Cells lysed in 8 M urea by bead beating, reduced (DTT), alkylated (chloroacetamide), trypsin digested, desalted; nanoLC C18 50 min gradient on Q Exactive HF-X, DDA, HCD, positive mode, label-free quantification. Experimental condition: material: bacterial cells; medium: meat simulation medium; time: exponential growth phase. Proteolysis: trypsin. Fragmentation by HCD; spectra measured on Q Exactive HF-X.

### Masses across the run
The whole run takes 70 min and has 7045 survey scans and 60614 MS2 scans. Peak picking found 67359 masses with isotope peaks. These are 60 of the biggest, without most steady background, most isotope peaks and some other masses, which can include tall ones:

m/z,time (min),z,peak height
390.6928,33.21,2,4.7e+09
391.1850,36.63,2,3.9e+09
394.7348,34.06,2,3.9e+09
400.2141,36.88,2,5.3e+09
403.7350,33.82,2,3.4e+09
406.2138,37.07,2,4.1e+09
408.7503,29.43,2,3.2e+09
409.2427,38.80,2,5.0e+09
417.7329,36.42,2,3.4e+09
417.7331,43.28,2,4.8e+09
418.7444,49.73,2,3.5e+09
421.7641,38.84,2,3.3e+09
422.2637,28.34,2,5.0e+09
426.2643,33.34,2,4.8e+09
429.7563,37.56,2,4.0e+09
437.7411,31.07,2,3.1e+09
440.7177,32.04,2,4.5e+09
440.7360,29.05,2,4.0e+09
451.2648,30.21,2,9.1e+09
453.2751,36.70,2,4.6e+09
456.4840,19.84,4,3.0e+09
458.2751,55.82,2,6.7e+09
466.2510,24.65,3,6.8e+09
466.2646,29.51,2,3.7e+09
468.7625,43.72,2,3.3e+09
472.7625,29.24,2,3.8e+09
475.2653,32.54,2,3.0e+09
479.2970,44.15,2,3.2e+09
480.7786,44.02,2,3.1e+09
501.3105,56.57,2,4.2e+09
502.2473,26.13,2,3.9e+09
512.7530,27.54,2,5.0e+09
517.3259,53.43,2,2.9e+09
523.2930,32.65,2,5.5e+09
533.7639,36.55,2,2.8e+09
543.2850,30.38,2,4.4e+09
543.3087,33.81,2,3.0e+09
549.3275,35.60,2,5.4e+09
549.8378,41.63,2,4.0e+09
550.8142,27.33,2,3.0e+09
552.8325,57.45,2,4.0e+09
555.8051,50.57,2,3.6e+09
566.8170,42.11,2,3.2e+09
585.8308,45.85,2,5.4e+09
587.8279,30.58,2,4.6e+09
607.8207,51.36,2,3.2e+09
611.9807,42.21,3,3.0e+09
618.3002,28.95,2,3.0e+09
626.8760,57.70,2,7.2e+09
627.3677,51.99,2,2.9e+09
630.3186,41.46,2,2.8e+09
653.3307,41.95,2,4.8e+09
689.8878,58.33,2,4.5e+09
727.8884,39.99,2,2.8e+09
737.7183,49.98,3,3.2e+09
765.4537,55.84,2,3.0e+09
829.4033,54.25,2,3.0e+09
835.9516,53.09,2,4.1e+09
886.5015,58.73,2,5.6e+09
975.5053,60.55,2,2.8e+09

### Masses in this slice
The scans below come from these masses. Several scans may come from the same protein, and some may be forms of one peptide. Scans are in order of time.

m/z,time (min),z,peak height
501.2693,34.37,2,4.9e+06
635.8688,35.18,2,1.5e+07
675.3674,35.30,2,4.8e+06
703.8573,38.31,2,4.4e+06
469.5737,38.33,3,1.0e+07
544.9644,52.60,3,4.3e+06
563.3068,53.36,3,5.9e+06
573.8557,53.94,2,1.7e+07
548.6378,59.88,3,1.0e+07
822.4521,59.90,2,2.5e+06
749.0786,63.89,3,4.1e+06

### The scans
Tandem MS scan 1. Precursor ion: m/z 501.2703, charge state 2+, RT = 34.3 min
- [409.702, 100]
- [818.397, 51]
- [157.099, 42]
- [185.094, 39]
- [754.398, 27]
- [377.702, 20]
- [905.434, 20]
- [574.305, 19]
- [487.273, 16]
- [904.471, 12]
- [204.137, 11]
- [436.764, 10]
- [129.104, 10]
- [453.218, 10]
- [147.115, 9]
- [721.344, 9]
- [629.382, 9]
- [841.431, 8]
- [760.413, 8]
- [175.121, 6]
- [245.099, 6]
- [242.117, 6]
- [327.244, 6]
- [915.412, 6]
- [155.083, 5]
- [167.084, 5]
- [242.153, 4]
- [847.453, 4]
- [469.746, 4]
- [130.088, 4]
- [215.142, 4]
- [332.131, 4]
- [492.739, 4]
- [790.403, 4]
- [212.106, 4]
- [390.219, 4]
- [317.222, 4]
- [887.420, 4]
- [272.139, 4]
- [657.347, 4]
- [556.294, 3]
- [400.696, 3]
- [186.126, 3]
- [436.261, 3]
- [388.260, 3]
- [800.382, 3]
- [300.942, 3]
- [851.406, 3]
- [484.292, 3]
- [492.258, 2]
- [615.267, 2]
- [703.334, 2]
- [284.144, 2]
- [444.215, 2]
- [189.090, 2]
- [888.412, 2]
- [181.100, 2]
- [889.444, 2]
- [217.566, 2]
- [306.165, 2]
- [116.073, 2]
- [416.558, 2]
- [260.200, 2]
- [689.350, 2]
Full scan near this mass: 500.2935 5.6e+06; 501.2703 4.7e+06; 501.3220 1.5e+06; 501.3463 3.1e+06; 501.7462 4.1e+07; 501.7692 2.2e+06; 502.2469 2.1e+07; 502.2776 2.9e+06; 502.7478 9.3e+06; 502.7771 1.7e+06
Shortlist: no confident match

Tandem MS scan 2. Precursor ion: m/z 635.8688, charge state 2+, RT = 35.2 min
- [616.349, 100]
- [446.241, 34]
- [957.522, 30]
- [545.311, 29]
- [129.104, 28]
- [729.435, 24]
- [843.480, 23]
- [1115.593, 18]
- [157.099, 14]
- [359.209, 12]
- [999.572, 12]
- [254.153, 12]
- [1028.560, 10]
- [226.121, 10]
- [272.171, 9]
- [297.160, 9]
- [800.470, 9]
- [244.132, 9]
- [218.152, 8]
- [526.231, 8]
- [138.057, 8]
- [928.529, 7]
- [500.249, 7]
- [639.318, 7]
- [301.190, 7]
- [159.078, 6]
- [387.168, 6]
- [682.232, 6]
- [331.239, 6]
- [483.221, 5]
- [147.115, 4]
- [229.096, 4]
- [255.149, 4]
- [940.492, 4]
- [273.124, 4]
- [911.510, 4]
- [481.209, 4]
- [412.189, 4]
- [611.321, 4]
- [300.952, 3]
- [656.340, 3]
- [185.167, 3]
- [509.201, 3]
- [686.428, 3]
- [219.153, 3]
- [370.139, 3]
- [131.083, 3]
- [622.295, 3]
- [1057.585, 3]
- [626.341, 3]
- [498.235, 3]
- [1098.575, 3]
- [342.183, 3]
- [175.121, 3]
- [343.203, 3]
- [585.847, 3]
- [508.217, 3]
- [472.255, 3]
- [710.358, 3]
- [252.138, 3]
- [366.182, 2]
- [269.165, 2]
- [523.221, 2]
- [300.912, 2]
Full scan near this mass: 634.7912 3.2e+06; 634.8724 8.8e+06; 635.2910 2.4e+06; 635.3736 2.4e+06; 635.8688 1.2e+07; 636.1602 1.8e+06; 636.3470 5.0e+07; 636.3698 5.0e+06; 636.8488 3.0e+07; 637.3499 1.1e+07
Shortlist: {"ASIAQNNQIIAK": "good"}
Source protein: Ribosomal RNA large subunit methyltransferase H (rlmH, A0A9Q3SWX5)
Labelled peaks:
* 129.10 = y1-H2O+
* 131.08 = a2+
* 147.12 = y1+
* 159.08 = b2+
* 218.15 = y2+
* 219.15 = y2+ isotope
* 254.15 = b3-H2O+
* 331.24 = y3+
* 343.20 = b4+
* 686.43 = y6+
* 800.47 = y7+
* 911.51 = y8-NH3+
* 928.53 = y8+
* 940.49 = b9+
* 999.57 = y9+
Looks chimeric with: GVSANNIAVSSPR, 2+, precursor 636.35. Ions: b2+ 157.10, y1+ 175.12, b3+ 244.13, y3+ 359.21, y4+ 446.24, y5+ 545.31, y6+ 616.35, b7+ 656.34, y7+ 729.44, y8+ 843.48, y9+ 957.52, y10+ 1028.56, y11+ 1115.59

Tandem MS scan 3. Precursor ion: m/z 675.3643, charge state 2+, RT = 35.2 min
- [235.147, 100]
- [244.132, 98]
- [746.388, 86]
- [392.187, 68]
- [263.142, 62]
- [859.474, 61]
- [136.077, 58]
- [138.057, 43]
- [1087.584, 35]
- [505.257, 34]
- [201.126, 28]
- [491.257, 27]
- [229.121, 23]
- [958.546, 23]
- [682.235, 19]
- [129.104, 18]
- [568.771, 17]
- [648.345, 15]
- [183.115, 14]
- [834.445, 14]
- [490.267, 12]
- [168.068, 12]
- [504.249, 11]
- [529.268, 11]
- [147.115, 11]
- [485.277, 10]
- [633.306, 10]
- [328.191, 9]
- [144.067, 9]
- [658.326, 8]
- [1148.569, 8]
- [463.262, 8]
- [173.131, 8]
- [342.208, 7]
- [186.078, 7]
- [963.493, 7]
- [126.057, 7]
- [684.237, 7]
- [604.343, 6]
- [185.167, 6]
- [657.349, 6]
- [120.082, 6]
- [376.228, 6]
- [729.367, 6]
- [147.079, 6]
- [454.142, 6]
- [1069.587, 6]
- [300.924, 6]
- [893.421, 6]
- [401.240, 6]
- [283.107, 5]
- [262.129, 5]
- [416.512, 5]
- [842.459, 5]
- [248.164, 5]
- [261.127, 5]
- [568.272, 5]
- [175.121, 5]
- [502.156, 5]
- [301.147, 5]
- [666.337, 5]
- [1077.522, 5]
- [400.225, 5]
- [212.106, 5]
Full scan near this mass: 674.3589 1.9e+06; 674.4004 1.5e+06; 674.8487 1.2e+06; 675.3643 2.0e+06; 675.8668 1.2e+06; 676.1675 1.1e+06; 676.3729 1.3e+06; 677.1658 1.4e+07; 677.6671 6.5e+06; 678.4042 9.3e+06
Shortlist: {"YVEVIAGQNQTK": "firm"}
Source protein: DUF1934 domain-containing protein (C122C_1980, A0A9Q3XTY9)
Labelled peaks:
* 129.10 = y1-H2O+
* 136.08 = Imm-Y
* 147.12 = y1+
* 201.13 = int VE-CO
* 229.12 = int VE
* 235.15 = a2+
* 248.16 = y2+
* 263.14 = b2+
* 328.19 = int VEV
* 342.21 = int EVI
* 376.23 = y3+
* 392.19 = b3+
* 463.26 = a4+
* 490.27 = y4+
* 491.26 = b4+
* 604.34 = b5+
* 658.33 = y6-NH3+
* 729.37 = y7-NH3+
* 746.39 = y7+
* 842.46 = b8-H2O+
* 859.47 = y8+
* 958.55 = y9+
* 1069.59 = y10-H2O+
* 1087.58 = y10+

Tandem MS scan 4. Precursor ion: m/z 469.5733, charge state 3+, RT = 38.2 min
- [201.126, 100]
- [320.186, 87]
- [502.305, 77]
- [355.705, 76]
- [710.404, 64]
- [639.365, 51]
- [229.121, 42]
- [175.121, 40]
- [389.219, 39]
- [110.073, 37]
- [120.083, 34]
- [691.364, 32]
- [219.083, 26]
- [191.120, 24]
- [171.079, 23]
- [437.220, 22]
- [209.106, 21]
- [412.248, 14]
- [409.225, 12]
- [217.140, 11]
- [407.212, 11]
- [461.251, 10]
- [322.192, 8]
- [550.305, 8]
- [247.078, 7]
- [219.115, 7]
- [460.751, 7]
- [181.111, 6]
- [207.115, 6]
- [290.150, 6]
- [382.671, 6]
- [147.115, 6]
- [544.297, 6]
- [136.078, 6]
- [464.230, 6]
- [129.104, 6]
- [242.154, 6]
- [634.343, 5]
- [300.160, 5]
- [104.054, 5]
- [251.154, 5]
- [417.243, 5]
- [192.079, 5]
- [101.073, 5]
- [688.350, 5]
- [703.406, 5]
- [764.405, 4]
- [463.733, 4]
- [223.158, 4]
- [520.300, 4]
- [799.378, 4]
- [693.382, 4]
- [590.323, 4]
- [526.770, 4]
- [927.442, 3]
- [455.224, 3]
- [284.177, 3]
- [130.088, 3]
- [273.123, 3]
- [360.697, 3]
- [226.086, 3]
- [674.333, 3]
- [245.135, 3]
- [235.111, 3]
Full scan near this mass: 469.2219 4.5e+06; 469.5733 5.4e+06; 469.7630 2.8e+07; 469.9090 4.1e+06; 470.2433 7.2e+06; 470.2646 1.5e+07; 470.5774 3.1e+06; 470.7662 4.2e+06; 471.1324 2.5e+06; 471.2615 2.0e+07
Shortlist: {"AFMIQQGSPYHK": "good"}
Source protein: Ribosomal RNA large subunit methyltransferase H (rlmH, A0A9Q3SWX5)
Labelled peaks:
* 101.07 = Imm-Q
* 104.05 = Imm-M
* 110.07 = Imm-H
* 120.08 = Imm-F
* 129.10 = y1-H2O+
* 130.09 = y1-NH3+
* 136.08 = Imm-Y
* 147.12 = y1+
* 191.12 = a2+
* 219.12 = b2+
* 284.18 = y2+
* 463.73 = y8-H2O++
* 464.23 = y8-NH3++
* 544.30 = y4+
* 688.35 = y6+
* 799.38 = y7-NH3+
* 927.44 = y8-NH3+
Looks chimeric with: DIAHIVDR, 2+, precursor 469.76. Ions: y1+ 175.12, b2+ 229.12, y2+ 290.15, b3+ 300.16, y3+ 389.22, b4+ 437.22, y4+ 502.31, b5+ 550.31, y5+ 639.37, y6+ 710.40, b7+ 764.41

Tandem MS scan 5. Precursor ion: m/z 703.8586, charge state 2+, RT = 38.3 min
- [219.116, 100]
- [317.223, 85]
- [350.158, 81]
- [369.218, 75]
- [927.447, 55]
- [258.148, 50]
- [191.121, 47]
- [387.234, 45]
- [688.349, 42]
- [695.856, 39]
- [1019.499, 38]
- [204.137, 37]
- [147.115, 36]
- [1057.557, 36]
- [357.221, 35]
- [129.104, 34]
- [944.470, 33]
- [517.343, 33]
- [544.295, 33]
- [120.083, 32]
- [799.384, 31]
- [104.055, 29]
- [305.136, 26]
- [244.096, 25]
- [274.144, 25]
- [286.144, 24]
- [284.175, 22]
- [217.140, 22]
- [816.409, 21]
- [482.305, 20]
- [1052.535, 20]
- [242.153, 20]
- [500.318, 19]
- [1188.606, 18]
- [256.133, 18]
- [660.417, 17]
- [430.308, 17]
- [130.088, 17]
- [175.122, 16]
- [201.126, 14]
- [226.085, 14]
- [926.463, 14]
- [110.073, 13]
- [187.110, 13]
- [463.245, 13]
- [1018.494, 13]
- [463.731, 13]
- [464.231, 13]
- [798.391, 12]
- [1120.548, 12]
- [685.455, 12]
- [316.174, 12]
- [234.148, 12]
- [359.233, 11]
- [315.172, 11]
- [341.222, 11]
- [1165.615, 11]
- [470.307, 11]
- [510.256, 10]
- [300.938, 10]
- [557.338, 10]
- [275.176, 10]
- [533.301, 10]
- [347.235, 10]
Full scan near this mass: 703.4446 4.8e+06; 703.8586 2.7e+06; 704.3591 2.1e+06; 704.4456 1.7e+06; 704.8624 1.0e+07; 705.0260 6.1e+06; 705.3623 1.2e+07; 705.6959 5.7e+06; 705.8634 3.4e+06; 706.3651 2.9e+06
Same neutral mass as scan 4, at another charge and at about the same time. Shared peaks include scan 4's b2+, y1+, y2+, y4+ and y6+.
Shortlist: {"AFMIQQGSPYHK": "firm"}
Source protein: Ribosomal RNA large subunit methyltransferase H (rlmH, A0A9Q3SWX5)
Labelled peaks:
* 104.06 = Imm-M
* 110.07 = Imm-H
* 120.08 = Imm-F
* 129.10 = y1-H2O+
* 130.09 = y1-NH3+
* 147.12 = y1+
* 191.12 = a2+
* 219.12 = b2+
* 242.15 = int IQ
* 284.18 = y2+
* 350.16 = b3+
* 463.25 = b4+
* 463.73 = y8-H2O++
* 464.23 = y8-NH3++
* 544.30 = y4+
* 688.35 = y6+
* 799.38 = y7-NH3+
* 816.41 = y7+
* 926.46 = y8-H2O+
* 927.45 = y8-NH3+
* 944.47 = y8+
* 1057.56 = y9+
* 1188.61 = y10+

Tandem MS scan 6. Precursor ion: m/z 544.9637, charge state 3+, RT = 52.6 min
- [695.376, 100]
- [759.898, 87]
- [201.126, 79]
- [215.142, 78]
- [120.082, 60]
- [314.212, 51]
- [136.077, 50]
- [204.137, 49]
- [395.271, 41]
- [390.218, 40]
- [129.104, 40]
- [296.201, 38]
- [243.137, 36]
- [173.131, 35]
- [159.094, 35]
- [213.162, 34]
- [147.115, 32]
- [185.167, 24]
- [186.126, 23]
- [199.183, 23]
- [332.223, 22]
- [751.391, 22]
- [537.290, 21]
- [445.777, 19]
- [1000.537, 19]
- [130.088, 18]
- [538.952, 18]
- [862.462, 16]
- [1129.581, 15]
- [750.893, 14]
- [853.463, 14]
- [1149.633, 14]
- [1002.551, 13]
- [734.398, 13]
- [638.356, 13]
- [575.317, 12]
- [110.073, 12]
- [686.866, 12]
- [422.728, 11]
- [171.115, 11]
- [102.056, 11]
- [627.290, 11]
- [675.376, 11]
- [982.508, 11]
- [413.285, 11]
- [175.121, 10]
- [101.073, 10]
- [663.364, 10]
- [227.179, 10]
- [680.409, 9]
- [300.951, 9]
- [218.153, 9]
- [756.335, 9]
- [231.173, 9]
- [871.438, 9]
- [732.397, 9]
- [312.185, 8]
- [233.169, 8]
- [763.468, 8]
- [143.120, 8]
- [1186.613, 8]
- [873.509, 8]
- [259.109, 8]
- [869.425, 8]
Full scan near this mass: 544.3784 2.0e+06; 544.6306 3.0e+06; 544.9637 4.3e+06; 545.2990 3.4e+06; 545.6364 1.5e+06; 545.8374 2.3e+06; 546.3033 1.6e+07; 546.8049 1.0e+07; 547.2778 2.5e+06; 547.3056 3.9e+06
Shortlist: {"IENSRPGDLLFWGK as its M+1 isotope": "firm"}
Source protein: C40 family peptidase (C122C_0531, A0A9Q3SVH8)
Labelled peaks:
* 102.06 = Imm-E
* 120.08 = Imm-F
* 129.10 = y1-H2O+
* 130.09 = y1-NH3+
* 147.12 = y1+
* 159.09 = Imm-W
* 186.13 = y2-H2O+
* 199.18 = int LL-CO
* 204.14 = y2+
* 215.14 = a2+
* 227.18 = int LL
* 243.14 = b2+
* 390.22 = y3+
* 537.29 = y4+
* 538.95 = precursor-NH3+++
* 638.36 = y11++
* 686.87 = y12-NH3++
* 695.38 = y12++
* 750.89 = y13-H2O++
* 751.39 = y13-NH3++
* 759.90 = y13++
* 869.43 = b8+
* 982.51 = b9+

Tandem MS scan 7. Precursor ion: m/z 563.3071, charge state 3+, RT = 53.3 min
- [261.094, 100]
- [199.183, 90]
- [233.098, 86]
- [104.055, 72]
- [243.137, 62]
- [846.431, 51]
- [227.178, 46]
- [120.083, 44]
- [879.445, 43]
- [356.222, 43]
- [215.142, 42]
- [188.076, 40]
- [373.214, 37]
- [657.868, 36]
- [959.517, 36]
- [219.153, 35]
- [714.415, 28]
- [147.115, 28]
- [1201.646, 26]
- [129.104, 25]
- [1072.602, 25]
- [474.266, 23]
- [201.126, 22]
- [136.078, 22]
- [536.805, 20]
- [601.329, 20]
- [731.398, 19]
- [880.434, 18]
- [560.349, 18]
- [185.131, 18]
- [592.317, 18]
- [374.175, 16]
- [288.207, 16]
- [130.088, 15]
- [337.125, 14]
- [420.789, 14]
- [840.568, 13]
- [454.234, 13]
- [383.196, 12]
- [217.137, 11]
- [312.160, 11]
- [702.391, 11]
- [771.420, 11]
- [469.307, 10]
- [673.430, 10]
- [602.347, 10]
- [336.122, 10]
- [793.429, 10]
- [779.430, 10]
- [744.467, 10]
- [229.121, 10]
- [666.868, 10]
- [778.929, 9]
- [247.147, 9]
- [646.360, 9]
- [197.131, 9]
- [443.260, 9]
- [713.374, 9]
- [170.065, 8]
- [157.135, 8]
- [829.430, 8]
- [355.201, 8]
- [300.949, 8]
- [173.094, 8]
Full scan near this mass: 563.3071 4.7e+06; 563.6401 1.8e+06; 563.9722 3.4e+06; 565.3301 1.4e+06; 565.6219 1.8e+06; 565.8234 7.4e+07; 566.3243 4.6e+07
Shortlist: {"MEIIELIDEKTPEK": "firm"}
Source protein: Ribosomal RNA large subunit methyltransferase H (rlmH, A0A9Q3SWX5)
Labelled peaks:
* 104.06 = Imm-M
* 129.10 = y1-H2O+
* 130.09 = y1-NH3+
* 147.12 = y1+
* 199.18 = int II-CO
* 215.14 = int EI-CO
* 227.18 = int II
* 229.12 = y4-NH3++
* 233.10 = a2+
* 243.14 = int EI
* 261.09 = b2+
* 355.20 = y3-H2O+
* 356.22 = int EII
* 373.21 = y3+
* 374.18 = b3+
* 469.31 = int IIEL
* 474.27 = y4+
* 536.81 = y9++
* 592.32 = y10-H2O++
* 601.33 = y10++
* 657.87 = y11++
* 714.42 = y12++
* 731.40 = y6+
* 778.93 = y13++
* 779.43 = y13++ isotope
* 846.43 = y7+
* 959.52 = y8+
* 1072.60 = y9+
* 1201.65 = y10+

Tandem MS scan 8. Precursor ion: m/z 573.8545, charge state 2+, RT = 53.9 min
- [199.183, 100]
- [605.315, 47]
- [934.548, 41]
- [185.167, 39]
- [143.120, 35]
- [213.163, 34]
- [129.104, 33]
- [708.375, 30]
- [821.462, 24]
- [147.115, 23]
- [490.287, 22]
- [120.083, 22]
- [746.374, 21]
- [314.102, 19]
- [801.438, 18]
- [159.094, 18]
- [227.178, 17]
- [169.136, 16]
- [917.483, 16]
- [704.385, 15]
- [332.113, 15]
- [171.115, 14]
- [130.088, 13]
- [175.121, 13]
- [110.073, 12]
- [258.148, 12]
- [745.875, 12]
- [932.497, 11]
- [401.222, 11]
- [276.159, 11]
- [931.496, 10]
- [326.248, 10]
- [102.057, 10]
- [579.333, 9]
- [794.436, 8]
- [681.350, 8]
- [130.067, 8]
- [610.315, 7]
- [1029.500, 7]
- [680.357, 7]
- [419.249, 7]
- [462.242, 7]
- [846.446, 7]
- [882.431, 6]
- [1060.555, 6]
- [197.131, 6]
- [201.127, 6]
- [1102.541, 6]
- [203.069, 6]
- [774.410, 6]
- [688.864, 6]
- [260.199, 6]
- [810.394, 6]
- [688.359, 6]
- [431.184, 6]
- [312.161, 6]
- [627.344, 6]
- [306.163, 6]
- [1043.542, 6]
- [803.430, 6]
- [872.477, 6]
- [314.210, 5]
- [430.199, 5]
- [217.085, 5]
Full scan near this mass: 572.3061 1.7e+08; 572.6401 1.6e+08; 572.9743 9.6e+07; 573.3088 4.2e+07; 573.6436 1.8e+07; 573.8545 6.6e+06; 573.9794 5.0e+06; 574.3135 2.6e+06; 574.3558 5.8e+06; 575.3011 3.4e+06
Shortlist: {"LVLIEQIYR": "firm"}
Source protein: Ribosomal RNA large subunit methyltransferase H (rlmH, A0A9Q3SWX5)
Labelled peaks:
* 102.06 = Imm-E
* 175.12 = y1+
* 185.17 = a2+
* 213.16 = b2+
* 326.25 = b3+
* 579.33 = y4+
* 708.38 = y5+
* 821.46 = y6+
* 934.55 = y7+

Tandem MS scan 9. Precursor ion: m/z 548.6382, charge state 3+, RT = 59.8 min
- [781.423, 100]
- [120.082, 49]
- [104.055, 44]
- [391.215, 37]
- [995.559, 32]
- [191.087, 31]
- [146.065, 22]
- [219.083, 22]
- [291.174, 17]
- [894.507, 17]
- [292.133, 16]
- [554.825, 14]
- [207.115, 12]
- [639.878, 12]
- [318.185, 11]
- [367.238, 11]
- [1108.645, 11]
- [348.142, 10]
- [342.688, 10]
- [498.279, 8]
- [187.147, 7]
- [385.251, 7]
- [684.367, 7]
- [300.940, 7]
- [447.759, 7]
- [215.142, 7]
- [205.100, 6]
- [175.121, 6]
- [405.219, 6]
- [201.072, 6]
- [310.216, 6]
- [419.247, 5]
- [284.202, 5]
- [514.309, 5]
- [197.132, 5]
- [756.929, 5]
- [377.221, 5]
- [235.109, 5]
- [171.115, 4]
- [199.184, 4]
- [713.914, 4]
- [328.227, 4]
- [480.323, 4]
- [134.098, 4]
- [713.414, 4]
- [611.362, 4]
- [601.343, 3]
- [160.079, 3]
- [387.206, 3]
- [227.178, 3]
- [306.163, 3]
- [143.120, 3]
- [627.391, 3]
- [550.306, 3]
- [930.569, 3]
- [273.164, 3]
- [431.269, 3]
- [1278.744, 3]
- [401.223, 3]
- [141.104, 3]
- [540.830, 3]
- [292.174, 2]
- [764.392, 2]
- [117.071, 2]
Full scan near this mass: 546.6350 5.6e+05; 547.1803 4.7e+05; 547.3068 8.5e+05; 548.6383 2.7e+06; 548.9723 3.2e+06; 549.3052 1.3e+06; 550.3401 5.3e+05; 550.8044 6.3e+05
Shortlist: {"MSFGLLTLPHQLMR": "firm"}
Source protein: Ribosomal RNA large subunit methyltransferase H (rlmH, A0A9Q3SWX5)
Labelled peaks:
* 104.06 = Imm-M
* 120.08 = Imm-F
* 143.12 = int GL-CO
* 171.12 = int GL
* 175.12 = y1+
* 187.15 = int LT-CO
* 191.09 = a2+
* 197.13 = int LT-H2O
* 199.18 = int LL-CO
* 201.07 = b2-H2O+
* 205.10 = int FG
* 207.12 = int SF-CO
* 215.14 = int LT
* 219.08 = b2+
* 227.18 = int LL
* 235.11 = int SF
* 284.20 = int GLL
* 292.13 = int SFG
* 306.16 = y2+
* 310.22 = int LLT-H2O
* 318.19 = int FGL
* 328.23 = int LLT
* 342.69 = y5++
* 348.14 = b3-H2O+
* 385.25 = int GLLT
* 391.22 = y6++
* 405.22 = int SFGL
* 419.25 = y3+
* 431.27 = int FGLL
* 447.76 = y7++
* 498.28 = y8++
* 554.83 = y9++
* 611.36 = y10++
* 639.88 = y11++
* 684.37 = y5+
* 713.41 = y12++
* 713.91 = y12++ isotope
* 756.93 = y13++
* 764.39 = y6-NH3+
* 781.42 = y6+
* 894.51 = y7+
* 995.56 = y8+
* 1108.65 = y9+
* 1278.74 = y11+

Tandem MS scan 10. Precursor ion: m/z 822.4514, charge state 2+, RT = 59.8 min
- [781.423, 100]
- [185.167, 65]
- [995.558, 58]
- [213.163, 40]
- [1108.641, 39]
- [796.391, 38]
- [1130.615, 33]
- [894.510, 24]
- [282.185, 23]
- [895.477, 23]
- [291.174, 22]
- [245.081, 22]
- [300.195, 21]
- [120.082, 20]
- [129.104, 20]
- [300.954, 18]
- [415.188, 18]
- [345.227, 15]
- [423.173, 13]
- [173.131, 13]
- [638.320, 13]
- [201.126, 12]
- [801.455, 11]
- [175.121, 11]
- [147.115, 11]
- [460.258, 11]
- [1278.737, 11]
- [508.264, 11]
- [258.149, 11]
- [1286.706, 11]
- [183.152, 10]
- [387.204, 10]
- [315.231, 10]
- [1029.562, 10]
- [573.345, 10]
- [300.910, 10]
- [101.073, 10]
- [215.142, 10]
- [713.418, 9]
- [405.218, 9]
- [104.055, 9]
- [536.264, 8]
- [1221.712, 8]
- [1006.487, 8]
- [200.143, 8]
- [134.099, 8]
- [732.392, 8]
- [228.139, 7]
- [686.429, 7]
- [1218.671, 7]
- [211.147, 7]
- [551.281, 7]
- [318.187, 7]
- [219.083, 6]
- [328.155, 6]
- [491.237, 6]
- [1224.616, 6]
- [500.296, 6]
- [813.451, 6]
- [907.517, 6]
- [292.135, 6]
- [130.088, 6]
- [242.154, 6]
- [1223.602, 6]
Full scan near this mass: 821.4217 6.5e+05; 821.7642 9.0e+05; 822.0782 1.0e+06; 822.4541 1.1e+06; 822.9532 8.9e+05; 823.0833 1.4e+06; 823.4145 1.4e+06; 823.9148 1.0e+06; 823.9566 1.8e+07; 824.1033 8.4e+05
Same neutral mass as scan 9, in a different charge state and at about the same time. Shared peaks include that scan's b2+, y1+, y6+, y7+, y8+, y9+, y11+ and y12++.
Shortlist: {"MSFGLLTLPHQLMR": "firm"}
Source protein: Ribosomal RNA large subunit methyltransferase H (rlmH, A0A9Q3SWX5)
Labelled peaks:
* 101.07 = Imm-Q
* 104.06 = Imm-M
* 120.08 = Imm-F
* 175.12 = y1+
* 219.08 = b2+
* 318.19 = int FGL
* 405.22 = int SFGL
* 423.17 = b4+
* 508.26 = a5+
* 536.26 = b5+
* 713.42 = y12++
* 732.39 = b7-H2O+
* 781.42 = y6+
* 813.45 = precursor-H2O++
* 894.51 = y7+
* 995.56 = y8+
* 1108.64 = y9+
* 1221.71 = y10+
* 1278.74 = y11+

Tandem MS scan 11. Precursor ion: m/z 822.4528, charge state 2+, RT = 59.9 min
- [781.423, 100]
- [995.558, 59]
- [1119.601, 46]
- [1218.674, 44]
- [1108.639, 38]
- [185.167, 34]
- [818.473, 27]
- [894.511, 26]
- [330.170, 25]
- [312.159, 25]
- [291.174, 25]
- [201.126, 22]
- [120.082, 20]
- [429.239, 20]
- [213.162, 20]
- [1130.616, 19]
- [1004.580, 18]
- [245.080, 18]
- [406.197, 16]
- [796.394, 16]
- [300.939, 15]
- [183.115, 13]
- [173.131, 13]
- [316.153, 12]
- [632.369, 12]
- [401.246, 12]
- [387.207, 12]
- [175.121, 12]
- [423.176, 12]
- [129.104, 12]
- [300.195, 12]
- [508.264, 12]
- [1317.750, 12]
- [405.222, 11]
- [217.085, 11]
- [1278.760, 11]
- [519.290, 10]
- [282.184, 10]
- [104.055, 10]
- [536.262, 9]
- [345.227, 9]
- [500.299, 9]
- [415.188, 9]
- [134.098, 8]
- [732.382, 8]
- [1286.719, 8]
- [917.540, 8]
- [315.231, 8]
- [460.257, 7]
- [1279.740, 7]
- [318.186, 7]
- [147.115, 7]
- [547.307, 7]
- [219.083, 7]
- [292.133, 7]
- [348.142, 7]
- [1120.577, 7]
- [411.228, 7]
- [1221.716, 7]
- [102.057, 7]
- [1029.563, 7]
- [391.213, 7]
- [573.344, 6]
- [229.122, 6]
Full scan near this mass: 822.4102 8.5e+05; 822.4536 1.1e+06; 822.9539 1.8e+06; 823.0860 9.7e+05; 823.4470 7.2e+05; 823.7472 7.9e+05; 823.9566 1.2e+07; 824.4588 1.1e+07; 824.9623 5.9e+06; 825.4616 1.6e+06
The same neutral mass as scan 9, in a different charge state and at about the same time. Shared peaks include scan 9's b2+, y1+, y6+, y7+, y8+, y9+ and y11+.
Shortlist: {"MSFGLLTLPHQLMR": "firm"}
Source protein: Ribosomal RNA large subunit methyltransferase H (rlmH, A0A9Q3SWX5)
Labelled peaks:
* 104.06 = Imm-M
* 120.08 = Imm-F
* 175.12 = y1+
* 219.08 = b2+
* 292.13 = int SFG
* 318.19 = int FGL
* 348.14 = b3-H2O+
* 423.18 = b4+
* 508.26 = a5+
* 536.26 = b5+
* 547.31 = y4+
* 732.38 = b7-H2O+
* 781.42 = y6+
* 894.51 = y7+
* 995.56 = y8+
* 1108.64 = y9+
* 1221.72 = y10+
* 1278.76 = y11+

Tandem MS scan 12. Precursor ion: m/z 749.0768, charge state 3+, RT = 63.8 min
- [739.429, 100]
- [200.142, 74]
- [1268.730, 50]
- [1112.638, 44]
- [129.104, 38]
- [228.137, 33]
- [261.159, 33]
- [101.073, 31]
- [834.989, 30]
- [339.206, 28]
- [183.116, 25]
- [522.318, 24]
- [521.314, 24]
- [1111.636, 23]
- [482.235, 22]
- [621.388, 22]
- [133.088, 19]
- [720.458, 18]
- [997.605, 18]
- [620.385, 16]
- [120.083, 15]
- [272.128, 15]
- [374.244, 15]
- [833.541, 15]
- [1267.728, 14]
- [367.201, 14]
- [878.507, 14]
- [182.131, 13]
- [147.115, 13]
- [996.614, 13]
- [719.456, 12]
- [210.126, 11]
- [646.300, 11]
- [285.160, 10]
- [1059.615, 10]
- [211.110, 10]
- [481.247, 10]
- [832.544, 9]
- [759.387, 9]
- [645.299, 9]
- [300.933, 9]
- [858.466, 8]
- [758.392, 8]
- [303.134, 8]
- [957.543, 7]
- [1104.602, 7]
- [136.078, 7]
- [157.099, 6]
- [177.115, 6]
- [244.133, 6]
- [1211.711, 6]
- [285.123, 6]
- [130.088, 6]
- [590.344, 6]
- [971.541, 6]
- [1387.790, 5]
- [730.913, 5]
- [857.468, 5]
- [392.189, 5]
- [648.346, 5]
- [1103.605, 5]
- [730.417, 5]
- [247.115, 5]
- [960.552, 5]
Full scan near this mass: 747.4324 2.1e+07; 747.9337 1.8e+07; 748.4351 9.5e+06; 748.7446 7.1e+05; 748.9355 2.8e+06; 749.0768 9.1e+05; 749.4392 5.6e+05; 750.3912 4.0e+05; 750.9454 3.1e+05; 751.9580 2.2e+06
Shortlist: {"SSQWSPALNTLVQELSDLKK as its M+1 isotope": "good"}
Source protein: C40 family peptidase (C122C_0531, A0A9Q3SVH8)
Labelled peaks:
* 101.07 = Imm-Q
* 129.10 = y1-H2O+
* 130.09 = y1-NH3+
* 147.12 = y1+
* 285.12 = b3-H2O+
* 303.13 = b3+
* 521.31 = y9-H2O++
* 834.99 = y15++
* 878.51 = y16++
* 960.55 = y8+
* 971.54 = y17++
* 1059.62 = y9+
* 1387.79 = y12+

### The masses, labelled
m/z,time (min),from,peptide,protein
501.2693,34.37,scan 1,unassigned,-
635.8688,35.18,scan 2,ASIAQNNQIIAK,rlmH
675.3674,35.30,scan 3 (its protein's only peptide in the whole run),YVEVIAGQNQTK,DUF1934 domain-containing protein (A0A9Q3XTY9) (rests on one peptide)
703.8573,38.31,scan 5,AFMIQQGSPYHK,rlmH
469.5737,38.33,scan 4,AFMIQQGSPYHK,rlmH
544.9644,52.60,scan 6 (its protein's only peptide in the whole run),IENSRPGDLLFWGK as its M+1 isotope,C40 family peptidase (A0A9Q3SVH8) (rests on one peptide)
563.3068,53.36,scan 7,MEIIELIDEKTPEK,rlmH
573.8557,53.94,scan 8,LVLIEQIYR,rlmH
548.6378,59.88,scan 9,MSFGLLTLPHQLMR,rlmH
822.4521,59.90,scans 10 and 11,MSFGLLTLPHQLMR,rlmH
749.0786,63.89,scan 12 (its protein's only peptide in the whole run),SSQWSPALNTLVQELSDLKK as its M+1 isotope,C40 family peptidase (A0A9Q3SVH8) (rests on one peptide)

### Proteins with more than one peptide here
- Scans 2, 4, 5, 7, 8, 9, 10 and 11: 5 peptides of Ribosomal RNA large subunit methyltransferase H (rlmH, A0A9Q3SWX5). These scans cover residues 33-58 and 125-159 of its 159 residues.
- Scans 6 and 12: 2 peptides of C40 family peptidase (C122C_0531, A0A9Q3SVH8). These scans cover residues 39-72 of its 116 residues.